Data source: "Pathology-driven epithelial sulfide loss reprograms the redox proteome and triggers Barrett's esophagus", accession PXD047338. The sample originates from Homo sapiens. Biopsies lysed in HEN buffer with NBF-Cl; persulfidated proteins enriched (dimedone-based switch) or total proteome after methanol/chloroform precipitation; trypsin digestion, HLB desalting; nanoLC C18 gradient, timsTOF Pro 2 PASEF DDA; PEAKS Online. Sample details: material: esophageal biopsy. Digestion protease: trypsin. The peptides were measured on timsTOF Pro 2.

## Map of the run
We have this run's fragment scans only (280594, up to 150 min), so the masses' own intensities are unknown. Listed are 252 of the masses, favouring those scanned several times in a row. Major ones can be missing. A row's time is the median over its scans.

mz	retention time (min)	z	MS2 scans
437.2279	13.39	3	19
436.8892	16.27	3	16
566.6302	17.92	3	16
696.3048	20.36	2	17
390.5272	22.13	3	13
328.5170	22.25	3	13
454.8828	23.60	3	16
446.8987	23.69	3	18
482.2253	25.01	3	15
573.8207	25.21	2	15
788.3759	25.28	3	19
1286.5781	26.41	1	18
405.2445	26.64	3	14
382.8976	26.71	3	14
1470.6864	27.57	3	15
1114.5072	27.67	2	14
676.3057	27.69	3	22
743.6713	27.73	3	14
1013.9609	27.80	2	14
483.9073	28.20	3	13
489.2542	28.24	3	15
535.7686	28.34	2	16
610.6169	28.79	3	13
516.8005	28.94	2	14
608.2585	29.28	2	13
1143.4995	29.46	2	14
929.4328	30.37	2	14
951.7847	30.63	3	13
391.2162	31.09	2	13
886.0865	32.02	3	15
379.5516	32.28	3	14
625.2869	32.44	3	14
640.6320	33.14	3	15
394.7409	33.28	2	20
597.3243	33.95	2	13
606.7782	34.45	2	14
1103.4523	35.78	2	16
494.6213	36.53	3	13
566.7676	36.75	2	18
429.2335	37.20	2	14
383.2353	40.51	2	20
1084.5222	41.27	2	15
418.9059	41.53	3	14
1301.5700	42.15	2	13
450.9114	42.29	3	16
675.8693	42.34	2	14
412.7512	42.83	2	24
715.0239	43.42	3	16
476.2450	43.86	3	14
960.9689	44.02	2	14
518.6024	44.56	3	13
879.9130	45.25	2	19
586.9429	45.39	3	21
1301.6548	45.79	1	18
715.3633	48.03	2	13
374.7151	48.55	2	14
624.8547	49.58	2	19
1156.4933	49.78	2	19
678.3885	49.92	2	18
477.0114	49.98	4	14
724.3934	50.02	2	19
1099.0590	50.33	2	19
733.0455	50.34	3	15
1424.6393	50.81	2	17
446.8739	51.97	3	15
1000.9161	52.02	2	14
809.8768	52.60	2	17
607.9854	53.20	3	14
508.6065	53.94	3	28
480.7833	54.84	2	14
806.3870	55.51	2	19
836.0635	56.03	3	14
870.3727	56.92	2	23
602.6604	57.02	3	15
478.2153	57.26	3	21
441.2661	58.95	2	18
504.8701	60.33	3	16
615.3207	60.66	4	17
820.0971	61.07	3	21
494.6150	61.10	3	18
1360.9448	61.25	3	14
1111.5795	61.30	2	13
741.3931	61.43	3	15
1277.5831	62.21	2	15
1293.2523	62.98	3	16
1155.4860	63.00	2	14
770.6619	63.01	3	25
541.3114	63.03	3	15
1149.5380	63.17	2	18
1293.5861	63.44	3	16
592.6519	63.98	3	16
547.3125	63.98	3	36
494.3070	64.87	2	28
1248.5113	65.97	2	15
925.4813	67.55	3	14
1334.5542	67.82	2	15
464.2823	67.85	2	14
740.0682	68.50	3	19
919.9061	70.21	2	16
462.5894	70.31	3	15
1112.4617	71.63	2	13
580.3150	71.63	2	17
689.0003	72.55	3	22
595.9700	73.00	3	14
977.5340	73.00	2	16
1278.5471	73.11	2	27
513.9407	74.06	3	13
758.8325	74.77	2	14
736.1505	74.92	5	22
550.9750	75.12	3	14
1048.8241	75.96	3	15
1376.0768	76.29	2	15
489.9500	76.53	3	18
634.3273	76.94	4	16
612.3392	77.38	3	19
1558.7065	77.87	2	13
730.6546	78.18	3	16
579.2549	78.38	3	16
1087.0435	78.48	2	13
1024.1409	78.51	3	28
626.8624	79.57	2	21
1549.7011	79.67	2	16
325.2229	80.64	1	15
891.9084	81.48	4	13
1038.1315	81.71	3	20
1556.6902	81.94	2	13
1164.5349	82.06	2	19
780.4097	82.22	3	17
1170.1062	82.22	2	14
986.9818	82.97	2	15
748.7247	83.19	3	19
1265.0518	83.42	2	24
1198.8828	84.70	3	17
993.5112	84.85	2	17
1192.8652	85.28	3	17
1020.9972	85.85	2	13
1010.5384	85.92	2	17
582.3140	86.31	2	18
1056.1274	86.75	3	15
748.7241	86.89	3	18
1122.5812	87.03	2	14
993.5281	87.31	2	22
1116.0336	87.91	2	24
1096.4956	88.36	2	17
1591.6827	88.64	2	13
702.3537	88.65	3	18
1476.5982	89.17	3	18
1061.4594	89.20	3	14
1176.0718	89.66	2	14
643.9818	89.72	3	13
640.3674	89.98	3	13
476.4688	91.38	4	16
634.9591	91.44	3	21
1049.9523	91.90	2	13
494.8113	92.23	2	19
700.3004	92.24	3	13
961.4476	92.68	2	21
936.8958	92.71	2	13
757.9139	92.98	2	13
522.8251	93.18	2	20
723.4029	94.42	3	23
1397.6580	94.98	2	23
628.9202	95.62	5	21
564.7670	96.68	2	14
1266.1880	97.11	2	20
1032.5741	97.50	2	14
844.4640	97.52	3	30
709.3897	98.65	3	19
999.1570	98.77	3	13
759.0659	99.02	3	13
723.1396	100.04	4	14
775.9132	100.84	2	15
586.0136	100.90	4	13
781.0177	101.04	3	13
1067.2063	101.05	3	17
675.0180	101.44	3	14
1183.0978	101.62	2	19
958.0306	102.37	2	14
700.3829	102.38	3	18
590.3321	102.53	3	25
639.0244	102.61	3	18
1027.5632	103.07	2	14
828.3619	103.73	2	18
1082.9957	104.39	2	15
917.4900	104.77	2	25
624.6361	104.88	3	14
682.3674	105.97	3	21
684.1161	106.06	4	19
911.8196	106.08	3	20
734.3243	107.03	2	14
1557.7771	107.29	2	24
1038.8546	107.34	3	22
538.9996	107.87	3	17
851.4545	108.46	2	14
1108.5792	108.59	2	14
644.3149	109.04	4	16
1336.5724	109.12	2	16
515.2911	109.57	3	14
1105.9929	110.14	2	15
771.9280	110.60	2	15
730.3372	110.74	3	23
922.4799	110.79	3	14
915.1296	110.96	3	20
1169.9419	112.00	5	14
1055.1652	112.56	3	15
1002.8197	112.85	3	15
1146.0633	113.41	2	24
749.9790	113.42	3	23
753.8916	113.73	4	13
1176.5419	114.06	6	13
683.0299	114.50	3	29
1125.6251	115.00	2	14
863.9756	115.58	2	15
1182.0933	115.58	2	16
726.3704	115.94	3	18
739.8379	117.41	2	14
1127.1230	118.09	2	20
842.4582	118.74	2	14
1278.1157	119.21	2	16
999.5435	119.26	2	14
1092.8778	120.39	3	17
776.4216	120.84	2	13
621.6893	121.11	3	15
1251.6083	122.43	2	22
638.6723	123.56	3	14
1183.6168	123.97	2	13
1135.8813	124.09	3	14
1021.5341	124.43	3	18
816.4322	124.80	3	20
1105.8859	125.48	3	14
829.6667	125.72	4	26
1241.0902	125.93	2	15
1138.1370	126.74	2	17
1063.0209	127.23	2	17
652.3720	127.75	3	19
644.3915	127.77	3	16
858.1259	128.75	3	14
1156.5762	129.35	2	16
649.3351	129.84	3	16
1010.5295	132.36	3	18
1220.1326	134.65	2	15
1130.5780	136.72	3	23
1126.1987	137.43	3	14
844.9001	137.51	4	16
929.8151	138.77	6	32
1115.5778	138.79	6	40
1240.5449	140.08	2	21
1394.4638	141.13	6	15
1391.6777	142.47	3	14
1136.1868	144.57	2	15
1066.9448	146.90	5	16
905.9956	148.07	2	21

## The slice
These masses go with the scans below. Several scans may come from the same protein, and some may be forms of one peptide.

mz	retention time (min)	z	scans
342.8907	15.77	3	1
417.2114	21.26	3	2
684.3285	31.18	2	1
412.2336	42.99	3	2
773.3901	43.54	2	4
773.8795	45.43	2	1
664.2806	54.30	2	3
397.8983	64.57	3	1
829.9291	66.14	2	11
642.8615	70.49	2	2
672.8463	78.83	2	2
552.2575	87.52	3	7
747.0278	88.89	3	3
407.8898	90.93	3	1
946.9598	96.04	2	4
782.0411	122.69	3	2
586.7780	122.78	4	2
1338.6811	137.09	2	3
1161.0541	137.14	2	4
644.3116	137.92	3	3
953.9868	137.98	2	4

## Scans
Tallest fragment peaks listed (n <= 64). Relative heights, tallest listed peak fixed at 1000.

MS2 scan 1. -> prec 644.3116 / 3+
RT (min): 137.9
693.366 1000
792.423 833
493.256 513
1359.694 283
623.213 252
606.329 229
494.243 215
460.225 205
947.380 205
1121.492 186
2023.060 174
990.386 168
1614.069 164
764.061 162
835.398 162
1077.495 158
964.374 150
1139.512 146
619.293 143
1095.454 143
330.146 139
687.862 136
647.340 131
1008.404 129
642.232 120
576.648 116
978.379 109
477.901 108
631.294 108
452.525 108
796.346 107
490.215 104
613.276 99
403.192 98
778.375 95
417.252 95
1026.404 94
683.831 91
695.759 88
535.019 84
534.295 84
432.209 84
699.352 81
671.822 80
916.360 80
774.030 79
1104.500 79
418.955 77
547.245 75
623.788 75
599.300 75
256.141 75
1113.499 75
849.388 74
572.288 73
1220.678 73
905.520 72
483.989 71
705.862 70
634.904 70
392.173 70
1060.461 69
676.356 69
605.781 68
Annotation: y(4) 493.256 | y(5) 606.329 | y(6) 693.366 | y(7) 792.423 | y(8) 905.520 | y(11)²⁺ 623.788 | b(5) 572.288 | b(9) 1026.404 | b(10) 1139.512 | y(12)-NH3²⁺ 671.822 | b(9)-H2O 1008.404 | b(10)-H2O 1121.492
Leading candidate: ETDLLLDDSLVSIFGNR and an aluminium ion in place of three protons (+23.958 Da), position not fixed by the fragments
P(correct): 40%
Not ruled out: nothing close
Source protein: Peroxiredoxin-5, mitochondrial (PRDX5, P30044), if the peptide is right

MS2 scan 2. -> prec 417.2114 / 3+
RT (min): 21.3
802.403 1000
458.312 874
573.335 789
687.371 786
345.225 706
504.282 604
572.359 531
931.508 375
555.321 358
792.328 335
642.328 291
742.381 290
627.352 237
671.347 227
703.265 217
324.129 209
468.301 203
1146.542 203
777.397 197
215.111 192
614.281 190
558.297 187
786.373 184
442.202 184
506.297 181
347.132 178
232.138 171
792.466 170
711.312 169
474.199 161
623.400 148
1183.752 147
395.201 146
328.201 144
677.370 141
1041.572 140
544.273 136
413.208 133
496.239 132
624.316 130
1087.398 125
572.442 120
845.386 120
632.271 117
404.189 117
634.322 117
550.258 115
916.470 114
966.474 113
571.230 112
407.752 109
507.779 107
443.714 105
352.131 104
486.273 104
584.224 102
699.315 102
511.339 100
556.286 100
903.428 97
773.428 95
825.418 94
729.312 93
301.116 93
Annotation: y(2) 232.138 | y(3) 345.225 | y(4) 458.312 | y(5) 573.335 | y(6) 687.371 | y(7) 802.403 | b(7) 792.328 | y(2)-NH3 215.111 | y(3)-NH3 328.201
Leading candidate: AM(ox)TKDNN(deam)LLGR
P(correct): 85%
Not ruled out: AM(ox)TKDN(deam)NLLGR - 15%
Same sequence; the site is what is uncertain.
Source protein: Heat shock 70 kDa protein 1A (HSPA1A, P0DMV8) (or a close relative)

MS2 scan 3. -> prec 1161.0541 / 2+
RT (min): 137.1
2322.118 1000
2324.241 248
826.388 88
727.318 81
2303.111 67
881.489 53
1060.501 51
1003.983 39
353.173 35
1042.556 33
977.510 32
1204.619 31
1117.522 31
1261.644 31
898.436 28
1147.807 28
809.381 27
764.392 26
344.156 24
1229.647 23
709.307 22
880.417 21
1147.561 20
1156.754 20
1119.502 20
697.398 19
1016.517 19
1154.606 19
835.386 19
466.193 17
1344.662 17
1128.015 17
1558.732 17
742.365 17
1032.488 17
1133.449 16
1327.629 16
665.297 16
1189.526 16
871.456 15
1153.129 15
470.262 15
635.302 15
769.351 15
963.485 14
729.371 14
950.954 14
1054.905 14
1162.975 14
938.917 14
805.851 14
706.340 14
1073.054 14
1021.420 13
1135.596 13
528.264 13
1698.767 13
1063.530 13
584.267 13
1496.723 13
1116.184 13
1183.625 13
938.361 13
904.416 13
Annotation: y(4) 466.193 | y(9) 963.485 | y(12) 1204.619 | y(13) 1261.644 | y(20)²⁺ 1003.983 | b(7) 727.318 | b(8) 826.388 | b(10) 1060.501 | b(11) 1117.522 | b(16) 1558.732 | b(7)-H2O 709.307 | b(8)-NH3 809.381 | b(9)-NH3 880.417
Leading candidate: SINPDEAVAYGAAVQ(deam)AAILM(ox)GDK
P(correct): 60%
Not ruled out: nothing close
Source protein: Heat shock 70 kDa protein 1A (HSPA1A, P0DMV8) (or a close relative), if the peptide is right

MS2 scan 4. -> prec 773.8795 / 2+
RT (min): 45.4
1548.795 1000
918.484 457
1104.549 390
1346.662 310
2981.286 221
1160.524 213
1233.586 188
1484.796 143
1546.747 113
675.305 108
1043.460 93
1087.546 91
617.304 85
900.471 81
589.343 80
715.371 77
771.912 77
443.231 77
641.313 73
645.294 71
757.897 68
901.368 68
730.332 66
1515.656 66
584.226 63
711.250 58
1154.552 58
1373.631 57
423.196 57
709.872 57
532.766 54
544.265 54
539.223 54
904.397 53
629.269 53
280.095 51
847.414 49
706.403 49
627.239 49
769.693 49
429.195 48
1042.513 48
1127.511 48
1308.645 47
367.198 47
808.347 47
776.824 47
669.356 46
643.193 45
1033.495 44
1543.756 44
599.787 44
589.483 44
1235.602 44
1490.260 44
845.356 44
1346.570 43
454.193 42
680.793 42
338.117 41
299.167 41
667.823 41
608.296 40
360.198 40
Annotation: y(5) 589.343 | y(8) 918.484 | y(10) 1104.549 | y(11) 1233.586 | y(11)²⁺ 617.304 | y(12) 1346.662 | b(6) 629.269 | y(8)-H2O 900.471 | y(10)-NH3 1087.546 | y(10)-NH3²⁺ 544.265 | y(11)-H2O²⁺ 608.296 | parent 1546.747 | internal ALEN(deam) 429.195
Leading candidate: EALEN(deam)ANTNTEVLK
P(correct): 75%
Not ruled out: nothing close
Source protein: Charged multivesicular body protein 4b (CHMP4B, Q9H444), if the peptide is right

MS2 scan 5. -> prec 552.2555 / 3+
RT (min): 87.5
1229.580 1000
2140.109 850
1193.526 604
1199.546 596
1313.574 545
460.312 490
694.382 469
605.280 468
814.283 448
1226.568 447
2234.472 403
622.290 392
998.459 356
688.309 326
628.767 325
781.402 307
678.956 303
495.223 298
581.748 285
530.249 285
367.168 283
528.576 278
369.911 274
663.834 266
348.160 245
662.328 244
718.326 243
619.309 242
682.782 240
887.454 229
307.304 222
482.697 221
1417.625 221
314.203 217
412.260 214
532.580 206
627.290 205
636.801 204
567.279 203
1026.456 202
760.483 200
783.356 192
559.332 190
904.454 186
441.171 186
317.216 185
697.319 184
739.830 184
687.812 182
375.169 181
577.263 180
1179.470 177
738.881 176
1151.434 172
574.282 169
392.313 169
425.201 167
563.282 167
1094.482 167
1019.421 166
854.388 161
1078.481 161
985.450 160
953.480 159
Annotation: y(4) 460.312 | y(6) 694.382 | y(7) 781.402 | y(11)³⁺ 425.201 | y(13)³⁺ 528.576 | y(13)-H2O²⁺ 783.356
Leading candidate: AFYPEEISSM(ox)VLTK with an aluminium ion in place of three protons (+23.958 Da) (unlocalised)
P(correct): 40%
Not ruled out: nothing close
Source protein: Heat shock 70 kDa protein 1A (HSPA1A, P0DMV8) (or a close relative), if the peptide is right

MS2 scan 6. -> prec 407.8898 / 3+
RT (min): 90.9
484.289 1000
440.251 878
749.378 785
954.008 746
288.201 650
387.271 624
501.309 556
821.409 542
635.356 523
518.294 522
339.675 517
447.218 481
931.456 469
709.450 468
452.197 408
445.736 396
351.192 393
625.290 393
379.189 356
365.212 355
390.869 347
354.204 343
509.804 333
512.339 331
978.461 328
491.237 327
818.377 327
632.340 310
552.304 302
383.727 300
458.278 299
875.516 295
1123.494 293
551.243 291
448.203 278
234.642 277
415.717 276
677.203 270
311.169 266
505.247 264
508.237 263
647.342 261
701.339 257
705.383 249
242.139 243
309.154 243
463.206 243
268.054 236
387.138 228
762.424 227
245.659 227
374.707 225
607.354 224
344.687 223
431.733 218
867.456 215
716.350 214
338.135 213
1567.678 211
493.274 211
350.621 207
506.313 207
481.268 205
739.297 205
Annotation: y(2) 288.201 | y(3) 387.271 | y(4) 501.309 | y(10)²⁺ 506.313 | b(3) 268.054 | b(6) 551.243 | y(4)-NH3 484.289 | b(9)-NH3 818.377
Leading candidate: DAGVIAGLNVLR plus an aluminium ion in place of three protons (+23.958 Da), site not determined
P(correct): 90%
Not ruled out: nothing close
Source protein: Heat shock 70 kDa protein 1A (HSPA1A, P0DMV8) (or a close relative)

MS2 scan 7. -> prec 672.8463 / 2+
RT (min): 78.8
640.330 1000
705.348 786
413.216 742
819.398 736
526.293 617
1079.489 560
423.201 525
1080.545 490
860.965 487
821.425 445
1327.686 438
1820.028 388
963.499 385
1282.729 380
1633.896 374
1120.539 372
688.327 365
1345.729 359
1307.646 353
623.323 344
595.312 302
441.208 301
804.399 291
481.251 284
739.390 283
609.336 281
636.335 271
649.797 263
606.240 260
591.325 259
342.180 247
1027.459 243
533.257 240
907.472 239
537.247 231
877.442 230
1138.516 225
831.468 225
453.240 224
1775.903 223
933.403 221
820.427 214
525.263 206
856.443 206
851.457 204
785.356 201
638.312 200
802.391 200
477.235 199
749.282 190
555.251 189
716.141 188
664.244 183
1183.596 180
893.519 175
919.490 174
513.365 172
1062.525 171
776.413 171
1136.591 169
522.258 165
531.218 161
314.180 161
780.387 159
Annotation: y(6) 705.348 | y(7) 819.398 | b(3) 342.180 | b(4) 413.216 | b(5) 526.293 | b(6) 640.330 | b(10) 1080.545 | y(6)-NH3 688.327 | b(6)-NH3 623.323 | b(10)-H2O 1062.525 | a(3) 314.180 | internal PQNT 441.208
Leading candidate: NQVALNPQNTVF
P(correct): 85%
Not ruled out: nothing close
Source protein: Heat shock 70 kDa protein 1A (HSPA1A, P0DMV8)

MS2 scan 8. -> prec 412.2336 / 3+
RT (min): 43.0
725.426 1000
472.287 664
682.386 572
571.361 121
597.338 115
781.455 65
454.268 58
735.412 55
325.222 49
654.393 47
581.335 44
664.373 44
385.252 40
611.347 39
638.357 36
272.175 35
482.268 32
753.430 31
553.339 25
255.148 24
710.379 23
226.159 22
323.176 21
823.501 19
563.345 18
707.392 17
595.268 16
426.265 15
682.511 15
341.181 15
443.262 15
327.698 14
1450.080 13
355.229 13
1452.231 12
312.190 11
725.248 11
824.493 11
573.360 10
Annotation: no assignments
Leading candidate: unknown

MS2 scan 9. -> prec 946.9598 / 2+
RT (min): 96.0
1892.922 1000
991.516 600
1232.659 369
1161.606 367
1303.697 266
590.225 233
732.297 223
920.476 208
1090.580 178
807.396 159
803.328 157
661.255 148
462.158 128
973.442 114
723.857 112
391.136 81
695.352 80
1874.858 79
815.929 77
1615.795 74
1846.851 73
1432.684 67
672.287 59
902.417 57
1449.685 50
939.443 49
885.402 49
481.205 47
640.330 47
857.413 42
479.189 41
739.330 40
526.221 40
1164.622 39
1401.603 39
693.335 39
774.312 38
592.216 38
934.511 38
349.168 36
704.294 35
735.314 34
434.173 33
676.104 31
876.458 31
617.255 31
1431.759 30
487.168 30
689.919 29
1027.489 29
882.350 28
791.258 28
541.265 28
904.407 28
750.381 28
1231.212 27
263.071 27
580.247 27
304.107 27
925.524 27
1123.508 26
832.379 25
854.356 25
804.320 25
Annotation: y(6) 807.396 | y(7) 920.476 | y(8) 991.516 | y(9) 1090.580 | y(10) 1161.606 | y(11) 1232.659 | y(12) 1303.697 | y(13) 1431.759 | y(16)²⁺ 815.929 | b(2) 263.071 | b(4) 391.136 | b(5) 462.158 | b(6) 590.225 | b(7) 661.255 | b(8) 732.297 | b(9) 803.328 | b(10) 902.417 | b(11) 973.442 | b(6)-CH4SO 526.221 | b(9)-CH4SO 739.330 | parent 1892.922
Leading candidate: DM(ox)AGAQAAAVALNEEFLR
P(correct): 99%
Not ruled out: nothing close
Source protein: Desmoglein-2 (DSG2, Q14126)

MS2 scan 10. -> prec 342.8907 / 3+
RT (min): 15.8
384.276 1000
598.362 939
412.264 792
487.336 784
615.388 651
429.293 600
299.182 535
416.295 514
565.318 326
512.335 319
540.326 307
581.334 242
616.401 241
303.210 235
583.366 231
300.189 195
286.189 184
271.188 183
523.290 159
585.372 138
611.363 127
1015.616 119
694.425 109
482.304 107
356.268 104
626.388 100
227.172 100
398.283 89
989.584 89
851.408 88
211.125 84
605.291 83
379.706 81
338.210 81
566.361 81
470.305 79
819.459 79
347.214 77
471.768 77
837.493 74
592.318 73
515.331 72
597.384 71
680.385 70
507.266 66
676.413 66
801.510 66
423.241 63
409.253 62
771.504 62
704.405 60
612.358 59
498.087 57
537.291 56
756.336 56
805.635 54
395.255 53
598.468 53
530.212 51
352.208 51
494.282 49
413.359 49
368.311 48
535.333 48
Annotation: y(2) 303.210 | y(3) 416.295 | y(4) 487.336 | y(5) 615.388 | b(3) 299.182 | b(4) 412.264 | b(5) 540.326 | b(6) 611.363 | y(2)-NH3 286.189 | y(3)-H2O 398.283 | y(4)-NH3 470.305 | y(5)-NH3 598.362 | b(5)-NH3 523.290 | a(3) 271.188 | a(6) 583.366
Leading candidate: RAALQALKR
P(correct): 99%
Not ruled out: nothing close
Source protein: Charged multivesicular body protein 4b (CHMP4B, Q9H444) (or a close relative)

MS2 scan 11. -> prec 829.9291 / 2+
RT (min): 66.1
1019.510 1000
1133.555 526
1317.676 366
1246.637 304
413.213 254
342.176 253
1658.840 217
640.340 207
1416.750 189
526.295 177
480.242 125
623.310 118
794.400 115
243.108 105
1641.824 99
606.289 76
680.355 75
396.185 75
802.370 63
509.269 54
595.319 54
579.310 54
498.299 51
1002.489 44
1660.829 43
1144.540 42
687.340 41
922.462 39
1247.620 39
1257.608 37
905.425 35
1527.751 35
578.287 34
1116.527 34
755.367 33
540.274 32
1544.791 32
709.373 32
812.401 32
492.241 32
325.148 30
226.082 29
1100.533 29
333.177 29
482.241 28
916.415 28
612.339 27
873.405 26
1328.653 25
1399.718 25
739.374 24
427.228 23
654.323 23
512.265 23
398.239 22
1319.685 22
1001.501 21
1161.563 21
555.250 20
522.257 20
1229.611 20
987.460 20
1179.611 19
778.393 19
Compared with scan 7, this peptide measures about 314.17 Da heavier. Recurring here: scan 7's b(3), b(4), b(5) and b(6). Moved by the same mass: that scan's y(6) to 1019.510 (y(9) here), y(7) to 1133.555 (y(10) here).
Annotation: y(3) 333.177 | y(4) 480.242 | y(5) 579.310 | y(6) 680.355 | y(7) 794.400 | y(8) 922.462 | y(9) 1019.510 | y(10) 1133.555 | y(11) 1246.637 | y(12) 1317.676 | y(13) 1416.750 | y(14) 1544.791 | b(2) 243.108 | b(3) 342.176 | b(4) 413.213 | b(5) 526.295 | b(6) 640.340 | b(11) 1179.611 | y(8)-NH3 905.425 | y(9)-H2O 1001.501 | y(9)-NH3 1002.489 | y(10)-NH3 1116.527 | y(11)-NH3 1229.611 | y(13)-NH3 1399.718 | b(2)-NH3 226.082 | b(3)-NH3 325.148 | b(4)-NH3 396.185 | b(5)-NH3 509.269 | b(6)-NH3 623.310 | a(5) 498.299 | parent 1658.840 | internal VALN 398.239 | internal PQNTV 540.274 | internal PQNTVF 687.340
Leading candidate: NQVALNPQNTVFDAK
P(correct): 99%
Not ruled out: nothing close
Source protein: Heat shock 70 kDa protein 1A (HSPA1A, P0DMV8)

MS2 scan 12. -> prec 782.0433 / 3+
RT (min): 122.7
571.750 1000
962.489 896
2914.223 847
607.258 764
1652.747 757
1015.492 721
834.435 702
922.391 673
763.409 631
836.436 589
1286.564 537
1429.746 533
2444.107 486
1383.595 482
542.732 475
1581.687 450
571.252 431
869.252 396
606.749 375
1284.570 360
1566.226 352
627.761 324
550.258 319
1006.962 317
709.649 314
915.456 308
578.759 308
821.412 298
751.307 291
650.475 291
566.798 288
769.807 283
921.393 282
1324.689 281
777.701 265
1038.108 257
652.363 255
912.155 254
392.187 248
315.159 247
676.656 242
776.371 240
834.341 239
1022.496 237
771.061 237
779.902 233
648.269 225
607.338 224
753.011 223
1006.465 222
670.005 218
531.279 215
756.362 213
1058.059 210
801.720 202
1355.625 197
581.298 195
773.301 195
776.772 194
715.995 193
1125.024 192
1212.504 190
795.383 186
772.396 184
Annotation: y(7) 763.409 | y(8) 834.435 | y(9) 962.489 | y(10)²⁺ 531.279 | y(11)²⁺ 566.798 | y(20)²⁺ 1015.492 | b(3) 315.159 | b(9) 921.393 | b(12) 1212.504 | b(16) 1581.687 | b(17) 1652.747 | y(20)-H2O²⁺ 1006.465 | y(20)-NH3²⁺ 1006.962 | parent-NH3³⁺ 776.371
Leading candidate: SINPDEAVAYGAAVQAAILM(ox)GDK with an aluminium ion in place of three protons (+23.958 Da) (unlocalised)
P(correct): 40%
Not ruled out: nothing close
Source protein: Heat shock 70 kDa protein 1A (HSPA1A, P0DMV8) (or a close relative), if the peptide is right

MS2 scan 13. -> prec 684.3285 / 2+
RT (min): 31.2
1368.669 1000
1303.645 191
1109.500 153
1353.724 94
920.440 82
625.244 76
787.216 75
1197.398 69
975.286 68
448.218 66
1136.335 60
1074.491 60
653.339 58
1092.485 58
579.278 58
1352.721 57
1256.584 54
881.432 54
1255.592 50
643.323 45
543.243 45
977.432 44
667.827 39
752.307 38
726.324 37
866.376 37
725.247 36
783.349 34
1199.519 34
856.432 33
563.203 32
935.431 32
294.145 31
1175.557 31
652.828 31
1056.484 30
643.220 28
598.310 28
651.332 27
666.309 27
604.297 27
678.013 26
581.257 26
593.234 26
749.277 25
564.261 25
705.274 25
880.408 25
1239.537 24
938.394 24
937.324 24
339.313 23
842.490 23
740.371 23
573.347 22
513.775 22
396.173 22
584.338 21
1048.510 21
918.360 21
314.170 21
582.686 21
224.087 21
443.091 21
Annotation: y(2) 294.145 | y(5) 625.244 | y(8) 920.440 | y(10) 1092.485 | y(11) 1239.537 | b(4) 448.218 | b(10) 1074.491 | y(8)-CH4SO 856.432 | b(10)-H2O 1056.484
Leading candidate: KFGDPVVQ(deam)SDM(ox)K
P(correct): 50%
Not ruled out: nothing close
Source protein: Heat shock 70 kDa protein 1A (HSPA1A, P0DMV8), if the peptide is right

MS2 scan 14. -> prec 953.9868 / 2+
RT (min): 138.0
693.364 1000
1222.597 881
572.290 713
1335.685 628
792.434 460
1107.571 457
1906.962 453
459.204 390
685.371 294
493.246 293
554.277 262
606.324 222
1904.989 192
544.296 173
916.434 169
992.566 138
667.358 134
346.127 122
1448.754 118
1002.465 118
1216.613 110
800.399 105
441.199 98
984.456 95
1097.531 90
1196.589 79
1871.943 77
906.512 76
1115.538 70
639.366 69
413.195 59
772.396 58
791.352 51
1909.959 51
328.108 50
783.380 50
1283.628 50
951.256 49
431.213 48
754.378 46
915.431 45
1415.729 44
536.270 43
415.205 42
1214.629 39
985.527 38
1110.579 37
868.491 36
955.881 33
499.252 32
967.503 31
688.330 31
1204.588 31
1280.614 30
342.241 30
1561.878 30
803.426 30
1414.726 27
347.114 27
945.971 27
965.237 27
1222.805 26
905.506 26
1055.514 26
Annotation: y(4) 493.246 | y(5) 606.324 | y(6) 693.364 | y(7) 792.434 | y(8) 905.506 | y(9) 992.566 | y(10) 1107.571 | y(11) 1222.597 | y(12) 1335.685 | y(13) 1448.754 | y(14) 1561.878 | b(3) 346.127 | b(4) 459.204 | b(5) 572.290 | b(6) 685.371 | b(7) 800.399 | b(8) 915.431 | b(9) 1002.465 | b(10) 1115.538 | b(11) 1214.629 | b(13) 1414.726 | y(11)-H2O 1204.588 | b(3)-H2O 328.108 | b(4)-H2O 441.199 | b(5)-H2O 554.277 | b(6)-H2O 667.358 | b(9)-H2O 984.456 | b(10)-H2O 1097.531 | b(11)-H2O 1196.589 | b(12)-H2O 1283.628 | a(4) 431.213 | a(5) 544.296 | parent 1906.962 | b(13)+i 1415.729
Leading candidate: ETDLLLDDSLVSIFGNR
P(correct): 99%
Not ruled out: nothing close
Source protein: Peroxiredoxin-5, mitochondrial (PRDX5, P30044)

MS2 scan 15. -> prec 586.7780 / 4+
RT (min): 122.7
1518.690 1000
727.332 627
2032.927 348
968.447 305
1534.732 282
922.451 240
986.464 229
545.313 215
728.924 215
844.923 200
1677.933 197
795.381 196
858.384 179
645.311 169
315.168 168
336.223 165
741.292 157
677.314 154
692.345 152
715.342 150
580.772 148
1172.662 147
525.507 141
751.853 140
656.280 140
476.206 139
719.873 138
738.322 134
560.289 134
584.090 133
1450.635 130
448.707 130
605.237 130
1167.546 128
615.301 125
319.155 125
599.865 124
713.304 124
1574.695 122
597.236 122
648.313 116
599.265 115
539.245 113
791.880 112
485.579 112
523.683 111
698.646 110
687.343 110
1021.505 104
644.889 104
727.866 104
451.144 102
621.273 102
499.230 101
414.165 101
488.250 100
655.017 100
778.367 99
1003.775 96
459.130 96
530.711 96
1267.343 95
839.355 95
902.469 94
Annotation: y(8) 858.384 | y(9) 986.464 | y(17)²⁺ 844.923 | b(3) 315.168 | b(6) 656.280 | b(7) 727.332 | y(5)-CH4SO 539.245 | y(9)-H2O 968.447 | y(14)-H2O²⁺ 715.342
Leading candidate: SINPDEAVAYGAAVQAAILM(ox)GDK with an aluminium ion in place of three protons (+23.958 Da) (unlocalised)
P(correct): 40%
Not ruled out: nothing close
Source protein: Heat shock 70 kDa protein 1A (HSPA1A, P0DMV8) (or a close relative), if the peptide is right

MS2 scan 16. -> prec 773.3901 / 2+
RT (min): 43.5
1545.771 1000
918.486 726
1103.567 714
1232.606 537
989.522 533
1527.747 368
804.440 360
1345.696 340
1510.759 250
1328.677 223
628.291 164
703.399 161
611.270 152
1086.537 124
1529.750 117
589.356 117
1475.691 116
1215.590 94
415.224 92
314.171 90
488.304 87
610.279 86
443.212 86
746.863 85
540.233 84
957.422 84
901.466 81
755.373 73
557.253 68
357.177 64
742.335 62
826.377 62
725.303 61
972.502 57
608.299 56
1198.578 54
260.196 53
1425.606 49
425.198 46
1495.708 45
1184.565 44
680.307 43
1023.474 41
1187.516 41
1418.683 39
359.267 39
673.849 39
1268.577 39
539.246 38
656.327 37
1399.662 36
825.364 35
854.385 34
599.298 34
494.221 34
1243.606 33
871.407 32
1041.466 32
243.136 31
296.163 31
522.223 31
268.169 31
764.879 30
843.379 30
Annotation: y(2) 260.196 | y(3) 359.267 | y(4) 488.304 | y(5) 589.356 | y(6) 703.399 | y(7) 804.440 | y(8) 918.486 | y(9) 989.522 | y(10) 1103.567 | y(11) 1232.606 | y(12) 1345.696 | b(3) 314.171 | b(4) 443.212 | b(5) 557.253 | b(6) 628.291 | b(7) 742.335 | b(8) 843.379 | b(9) 957.422 | b(11) 1187.516 | b(13) 1399.662 | y(8)-NH3 901.466 | y(9)-NH3 972.502 | y(10)-NH3 1086.537 | y(11)-NH3 1215.590 | y(11)-NH3²⁺ 608.299 | y(12)-NH3 1328.677 | b(3)-H2O 296.163 | b(4)-H2O 425.198 | b(5)-H2O 539.246 | b(5)-NH3 540.233 | b(6)-H2O 610.279 | b(6)-NH3 611.270 | b(7)-NH3 725.303 | b(8)-H2O 825.364 | b(12)-H2O 1268.577 | parent-NH3²⁺ 764.879 | parent 1545.771 | internal LEN 357.177
Leading candidate: EALENANTNTEVLK
P(correct): 99%
Not ruled out: nothing close
Source protein: Charged multivesicular body protein 4b (CHMP4B, Q9H444)

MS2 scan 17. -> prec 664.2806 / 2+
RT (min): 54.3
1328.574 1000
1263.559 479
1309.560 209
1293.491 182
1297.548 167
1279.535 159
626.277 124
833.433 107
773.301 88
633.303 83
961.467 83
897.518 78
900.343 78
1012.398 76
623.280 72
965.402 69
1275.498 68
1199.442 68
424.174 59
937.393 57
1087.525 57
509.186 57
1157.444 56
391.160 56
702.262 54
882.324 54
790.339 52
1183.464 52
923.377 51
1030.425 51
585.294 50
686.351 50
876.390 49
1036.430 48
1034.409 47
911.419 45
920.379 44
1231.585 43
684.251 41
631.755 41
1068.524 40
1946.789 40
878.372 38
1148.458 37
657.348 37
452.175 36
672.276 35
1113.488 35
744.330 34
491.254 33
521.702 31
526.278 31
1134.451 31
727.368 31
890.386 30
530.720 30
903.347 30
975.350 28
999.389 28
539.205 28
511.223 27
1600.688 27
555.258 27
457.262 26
Annotation: y(4) 555.258 | y(7) 876.390 | b(4) 452.175 | b(5) 539.205 | b(6) 702.262 | b(7) 773.301 | b(8) 920.379 | b(9) 1034.409 | y(3)-NH3 391.160 | b(6)-H2O 684.251 | b(8)-NH3 903.347 | a(4) 424.174
Leading candidate: NALESYAFNM(ox)K + an aluminium ion in place of three protons (+23.958 Da) (site open)
P(correct): 40%
Not ruled out: nothing close
Source protein: Heat shock 70 kDa protein 1A (HSPA1A, P0DMV8) (or a close relative), if the peptide is right

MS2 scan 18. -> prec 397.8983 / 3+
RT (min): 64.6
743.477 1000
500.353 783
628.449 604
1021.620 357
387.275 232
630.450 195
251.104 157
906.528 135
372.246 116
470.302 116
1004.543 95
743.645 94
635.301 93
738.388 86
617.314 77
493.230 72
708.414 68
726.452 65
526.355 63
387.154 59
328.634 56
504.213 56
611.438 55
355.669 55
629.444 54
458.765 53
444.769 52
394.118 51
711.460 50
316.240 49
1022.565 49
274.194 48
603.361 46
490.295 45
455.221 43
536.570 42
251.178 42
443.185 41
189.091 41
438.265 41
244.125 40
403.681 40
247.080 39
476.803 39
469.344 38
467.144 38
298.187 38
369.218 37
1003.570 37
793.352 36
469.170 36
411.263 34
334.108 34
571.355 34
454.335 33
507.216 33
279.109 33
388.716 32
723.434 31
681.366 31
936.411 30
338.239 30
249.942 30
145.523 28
Annotation: y(3) 387.275 | y(4) 500.353 | y(5) 628.449 | y(6) 743.477 | y(6)²⁺ 372.246 | y(7) 906.528 | y(6)-NH3 726.452 | y(7)-H2O²⁺ 444.769 | y(8)-H2O 1003.570 | y(8)-NH3 1004.543 | internal KLIV 454.335
Leading candidate: GIDYDKLIVR
P(correct): 99%
Not ruled out: nothing close
Source protein: Tryptophan--tRNA ligase, cytoplasmic (WARS1, P23381)

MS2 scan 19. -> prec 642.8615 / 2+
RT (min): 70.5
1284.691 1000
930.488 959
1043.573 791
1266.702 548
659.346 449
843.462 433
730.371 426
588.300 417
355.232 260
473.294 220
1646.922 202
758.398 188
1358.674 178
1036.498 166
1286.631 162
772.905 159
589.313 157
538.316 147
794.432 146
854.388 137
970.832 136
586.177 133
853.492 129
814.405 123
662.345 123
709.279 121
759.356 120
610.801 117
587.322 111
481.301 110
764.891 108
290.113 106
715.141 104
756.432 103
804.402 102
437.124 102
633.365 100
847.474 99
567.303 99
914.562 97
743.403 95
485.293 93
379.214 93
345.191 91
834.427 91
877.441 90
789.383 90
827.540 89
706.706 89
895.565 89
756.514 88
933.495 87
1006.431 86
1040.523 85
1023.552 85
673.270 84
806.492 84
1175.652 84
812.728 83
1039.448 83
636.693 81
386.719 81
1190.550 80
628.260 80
Annotation: y(5) 588.300 | y(6) 659.346 | y(7) 730.371 | y(8) 843.462 | y(9) 930.488 | y(10) 1043.573 | b(3) 355.232 | b(5)-NH3 538.316 | b(8)-H2O 794.432
Leading candidate: QLLSLAAN(deam)GIQR
P(correct): 85%
Not ruled out: QLLSLAANGIQ(deam)R - 15%
Same sequence; the site is what is uncertain.
Source protein: Nucleoporin p58/p45 (NUP58, Q9BVL2)

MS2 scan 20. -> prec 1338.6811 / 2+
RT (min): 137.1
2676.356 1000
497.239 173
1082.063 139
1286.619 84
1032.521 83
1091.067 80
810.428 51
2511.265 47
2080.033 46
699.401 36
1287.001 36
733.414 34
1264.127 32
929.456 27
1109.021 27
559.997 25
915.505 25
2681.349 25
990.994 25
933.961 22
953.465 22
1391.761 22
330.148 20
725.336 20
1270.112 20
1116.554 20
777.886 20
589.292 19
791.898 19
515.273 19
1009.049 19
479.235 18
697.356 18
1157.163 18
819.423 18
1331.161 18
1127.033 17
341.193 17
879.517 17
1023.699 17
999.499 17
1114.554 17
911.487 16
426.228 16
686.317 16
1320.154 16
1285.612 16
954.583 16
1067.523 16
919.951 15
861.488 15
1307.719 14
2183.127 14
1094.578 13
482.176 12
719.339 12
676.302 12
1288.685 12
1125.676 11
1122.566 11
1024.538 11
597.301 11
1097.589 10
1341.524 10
Annotation: y(4) 497.239 | y(6) 697.356 | y(7) 810.428 | y(10) 1094.578 | y(13) 1391.761 | b(5) 589.292 | b(10) 1122.566 | b(11) 1285.612 | b(14)²⁺ 791.898 | b(17)²⁺ 933.961 | b(23) 2511.265 | b(19)-NH3²⁺ 1032.521 | b(20)-NH3²⁺ 1082.063 | parent 2676.356
Leading candidate: M(ox)KEIAEAYLGYPVTNAVITVPAYF
P(correct): 90%
Not ruled out: nothing close
Source protein: Heat shock 70 kDa protein 1A (HSPA1A, P0DMV8)

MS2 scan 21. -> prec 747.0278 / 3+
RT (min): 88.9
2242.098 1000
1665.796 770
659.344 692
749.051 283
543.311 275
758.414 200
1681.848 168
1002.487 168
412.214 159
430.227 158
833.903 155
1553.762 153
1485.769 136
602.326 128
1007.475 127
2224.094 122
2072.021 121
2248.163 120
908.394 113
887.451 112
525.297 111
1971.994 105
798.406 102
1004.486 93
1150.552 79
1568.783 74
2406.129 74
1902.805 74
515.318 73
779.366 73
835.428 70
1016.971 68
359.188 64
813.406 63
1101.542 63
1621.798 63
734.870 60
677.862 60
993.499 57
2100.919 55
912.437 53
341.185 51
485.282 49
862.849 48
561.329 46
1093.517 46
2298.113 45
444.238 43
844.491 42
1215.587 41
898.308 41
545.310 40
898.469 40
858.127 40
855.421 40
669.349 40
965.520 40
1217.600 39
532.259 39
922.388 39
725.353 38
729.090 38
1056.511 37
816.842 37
Annotation: no assignments
Leading candidate: unidentified

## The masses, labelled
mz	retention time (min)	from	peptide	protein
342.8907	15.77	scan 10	RAALQALKR	CHMP4B (or a close relative)
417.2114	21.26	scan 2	AM(ox)TKDNN(deam)LLGR (site uncertain)	HSPA1A (or a close relative)
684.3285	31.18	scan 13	KFGDPVVQ(deam)SDM(ox)K (uncertain)	HSPA1A, if the peptide is right
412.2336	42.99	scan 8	unknown	-
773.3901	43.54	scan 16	EALENANTNTEVLK	CHMP4B
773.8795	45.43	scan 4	EALEN(deam)ANTNTEVLK (uncertain)	CHMP4B, if the peptide is right
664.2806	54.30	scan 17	NALESYAFNM(ox)K, carrying an aluminium ion in place of three protons (+23.958 Da) at an undetermined site (only a guess)	HSPA1A (or a close relative), if the peptide is right
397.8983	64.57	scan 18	GIDYDKLIVR	WARS1
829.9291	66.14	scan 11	NQVALNPQNTVFDAK	HSPA1A
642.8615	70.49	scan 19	QLLSLAAN(deam)GIQR (site uncertain)	NUP58
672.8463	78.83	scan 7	NQVALNPQNTVF	HSPA1A
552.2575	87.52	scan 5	AFYPEEISSM(ox)VLTK + an aluminium ion in place of three protons (+23.958 Da) (site open) (only a guess)	HSPA1A (or a close relative), if the peptide is right
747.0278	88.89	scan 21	unknown	-
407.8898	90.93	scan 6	DAGVIAGLNVLR, carrying an aluminium ion in place of three protons (+23.958 Da) at an undetermined site	HSPA1A (or a close relative)
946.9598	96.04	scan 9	DM(ox)AGAQAAAVALNEEFLR	DSG2
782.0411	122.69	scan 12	SINPDEAVAYGAAVQAAILM(ox)GDK plus an aluminium ion in place of three protons (+23.958 Da), site not determined (only a guess)	HSPA1A (or a close relative), if the peptide is right
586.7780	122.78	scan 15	SINPDEAVAYGAAVQAAILM(ox)GDK, carrying an aluminium ion in place of three protons (+23.958 Da) at an undetermined site (only a guess)	HSPA1A (or a close relative), if the peptide is right
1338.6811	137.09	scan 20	M(ox)KEIAEAYLGYPVTNAVITVPAYF	HSPA1A
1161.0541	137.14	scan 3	SINPDEAVAYGAAVQ(deam)AAILM(ox)GDK (uncertain)	HSPA1A (or a close relative), if the peptide is right
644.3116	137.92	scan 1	ETDLLLDDSLVSIFGNR with an aluminium ion in place of three protons (+23.958 Da); the site is not settled (only a guess)	PRDX5, if the peptide is right
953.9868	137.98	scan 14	ETDLLLDDSLVSIFGNR	PRDX5

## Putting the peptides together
- Scans 2, 6, 7, 11 and 20: 5 peptides of Heat shock 70 kDa protein 1A (HSPA1A, P0DMV8). These scans cover residues 57-71, 127-150, 160-171 and 448-458 of its 641 residues. 2 of the peptides could also come from a close relative. Scans 3, 5, 12, 13, 15 and 17 may belong here too.
- Scans 10 and 16: 2 peptides of Charged multivesicular body protein 4b (CHMP4B, Q9H444). These scans cover residues 63-71 and 94-107 of its 224 residues. 1 of the peptides could also come from a close relative. Scan 4 may belong here too.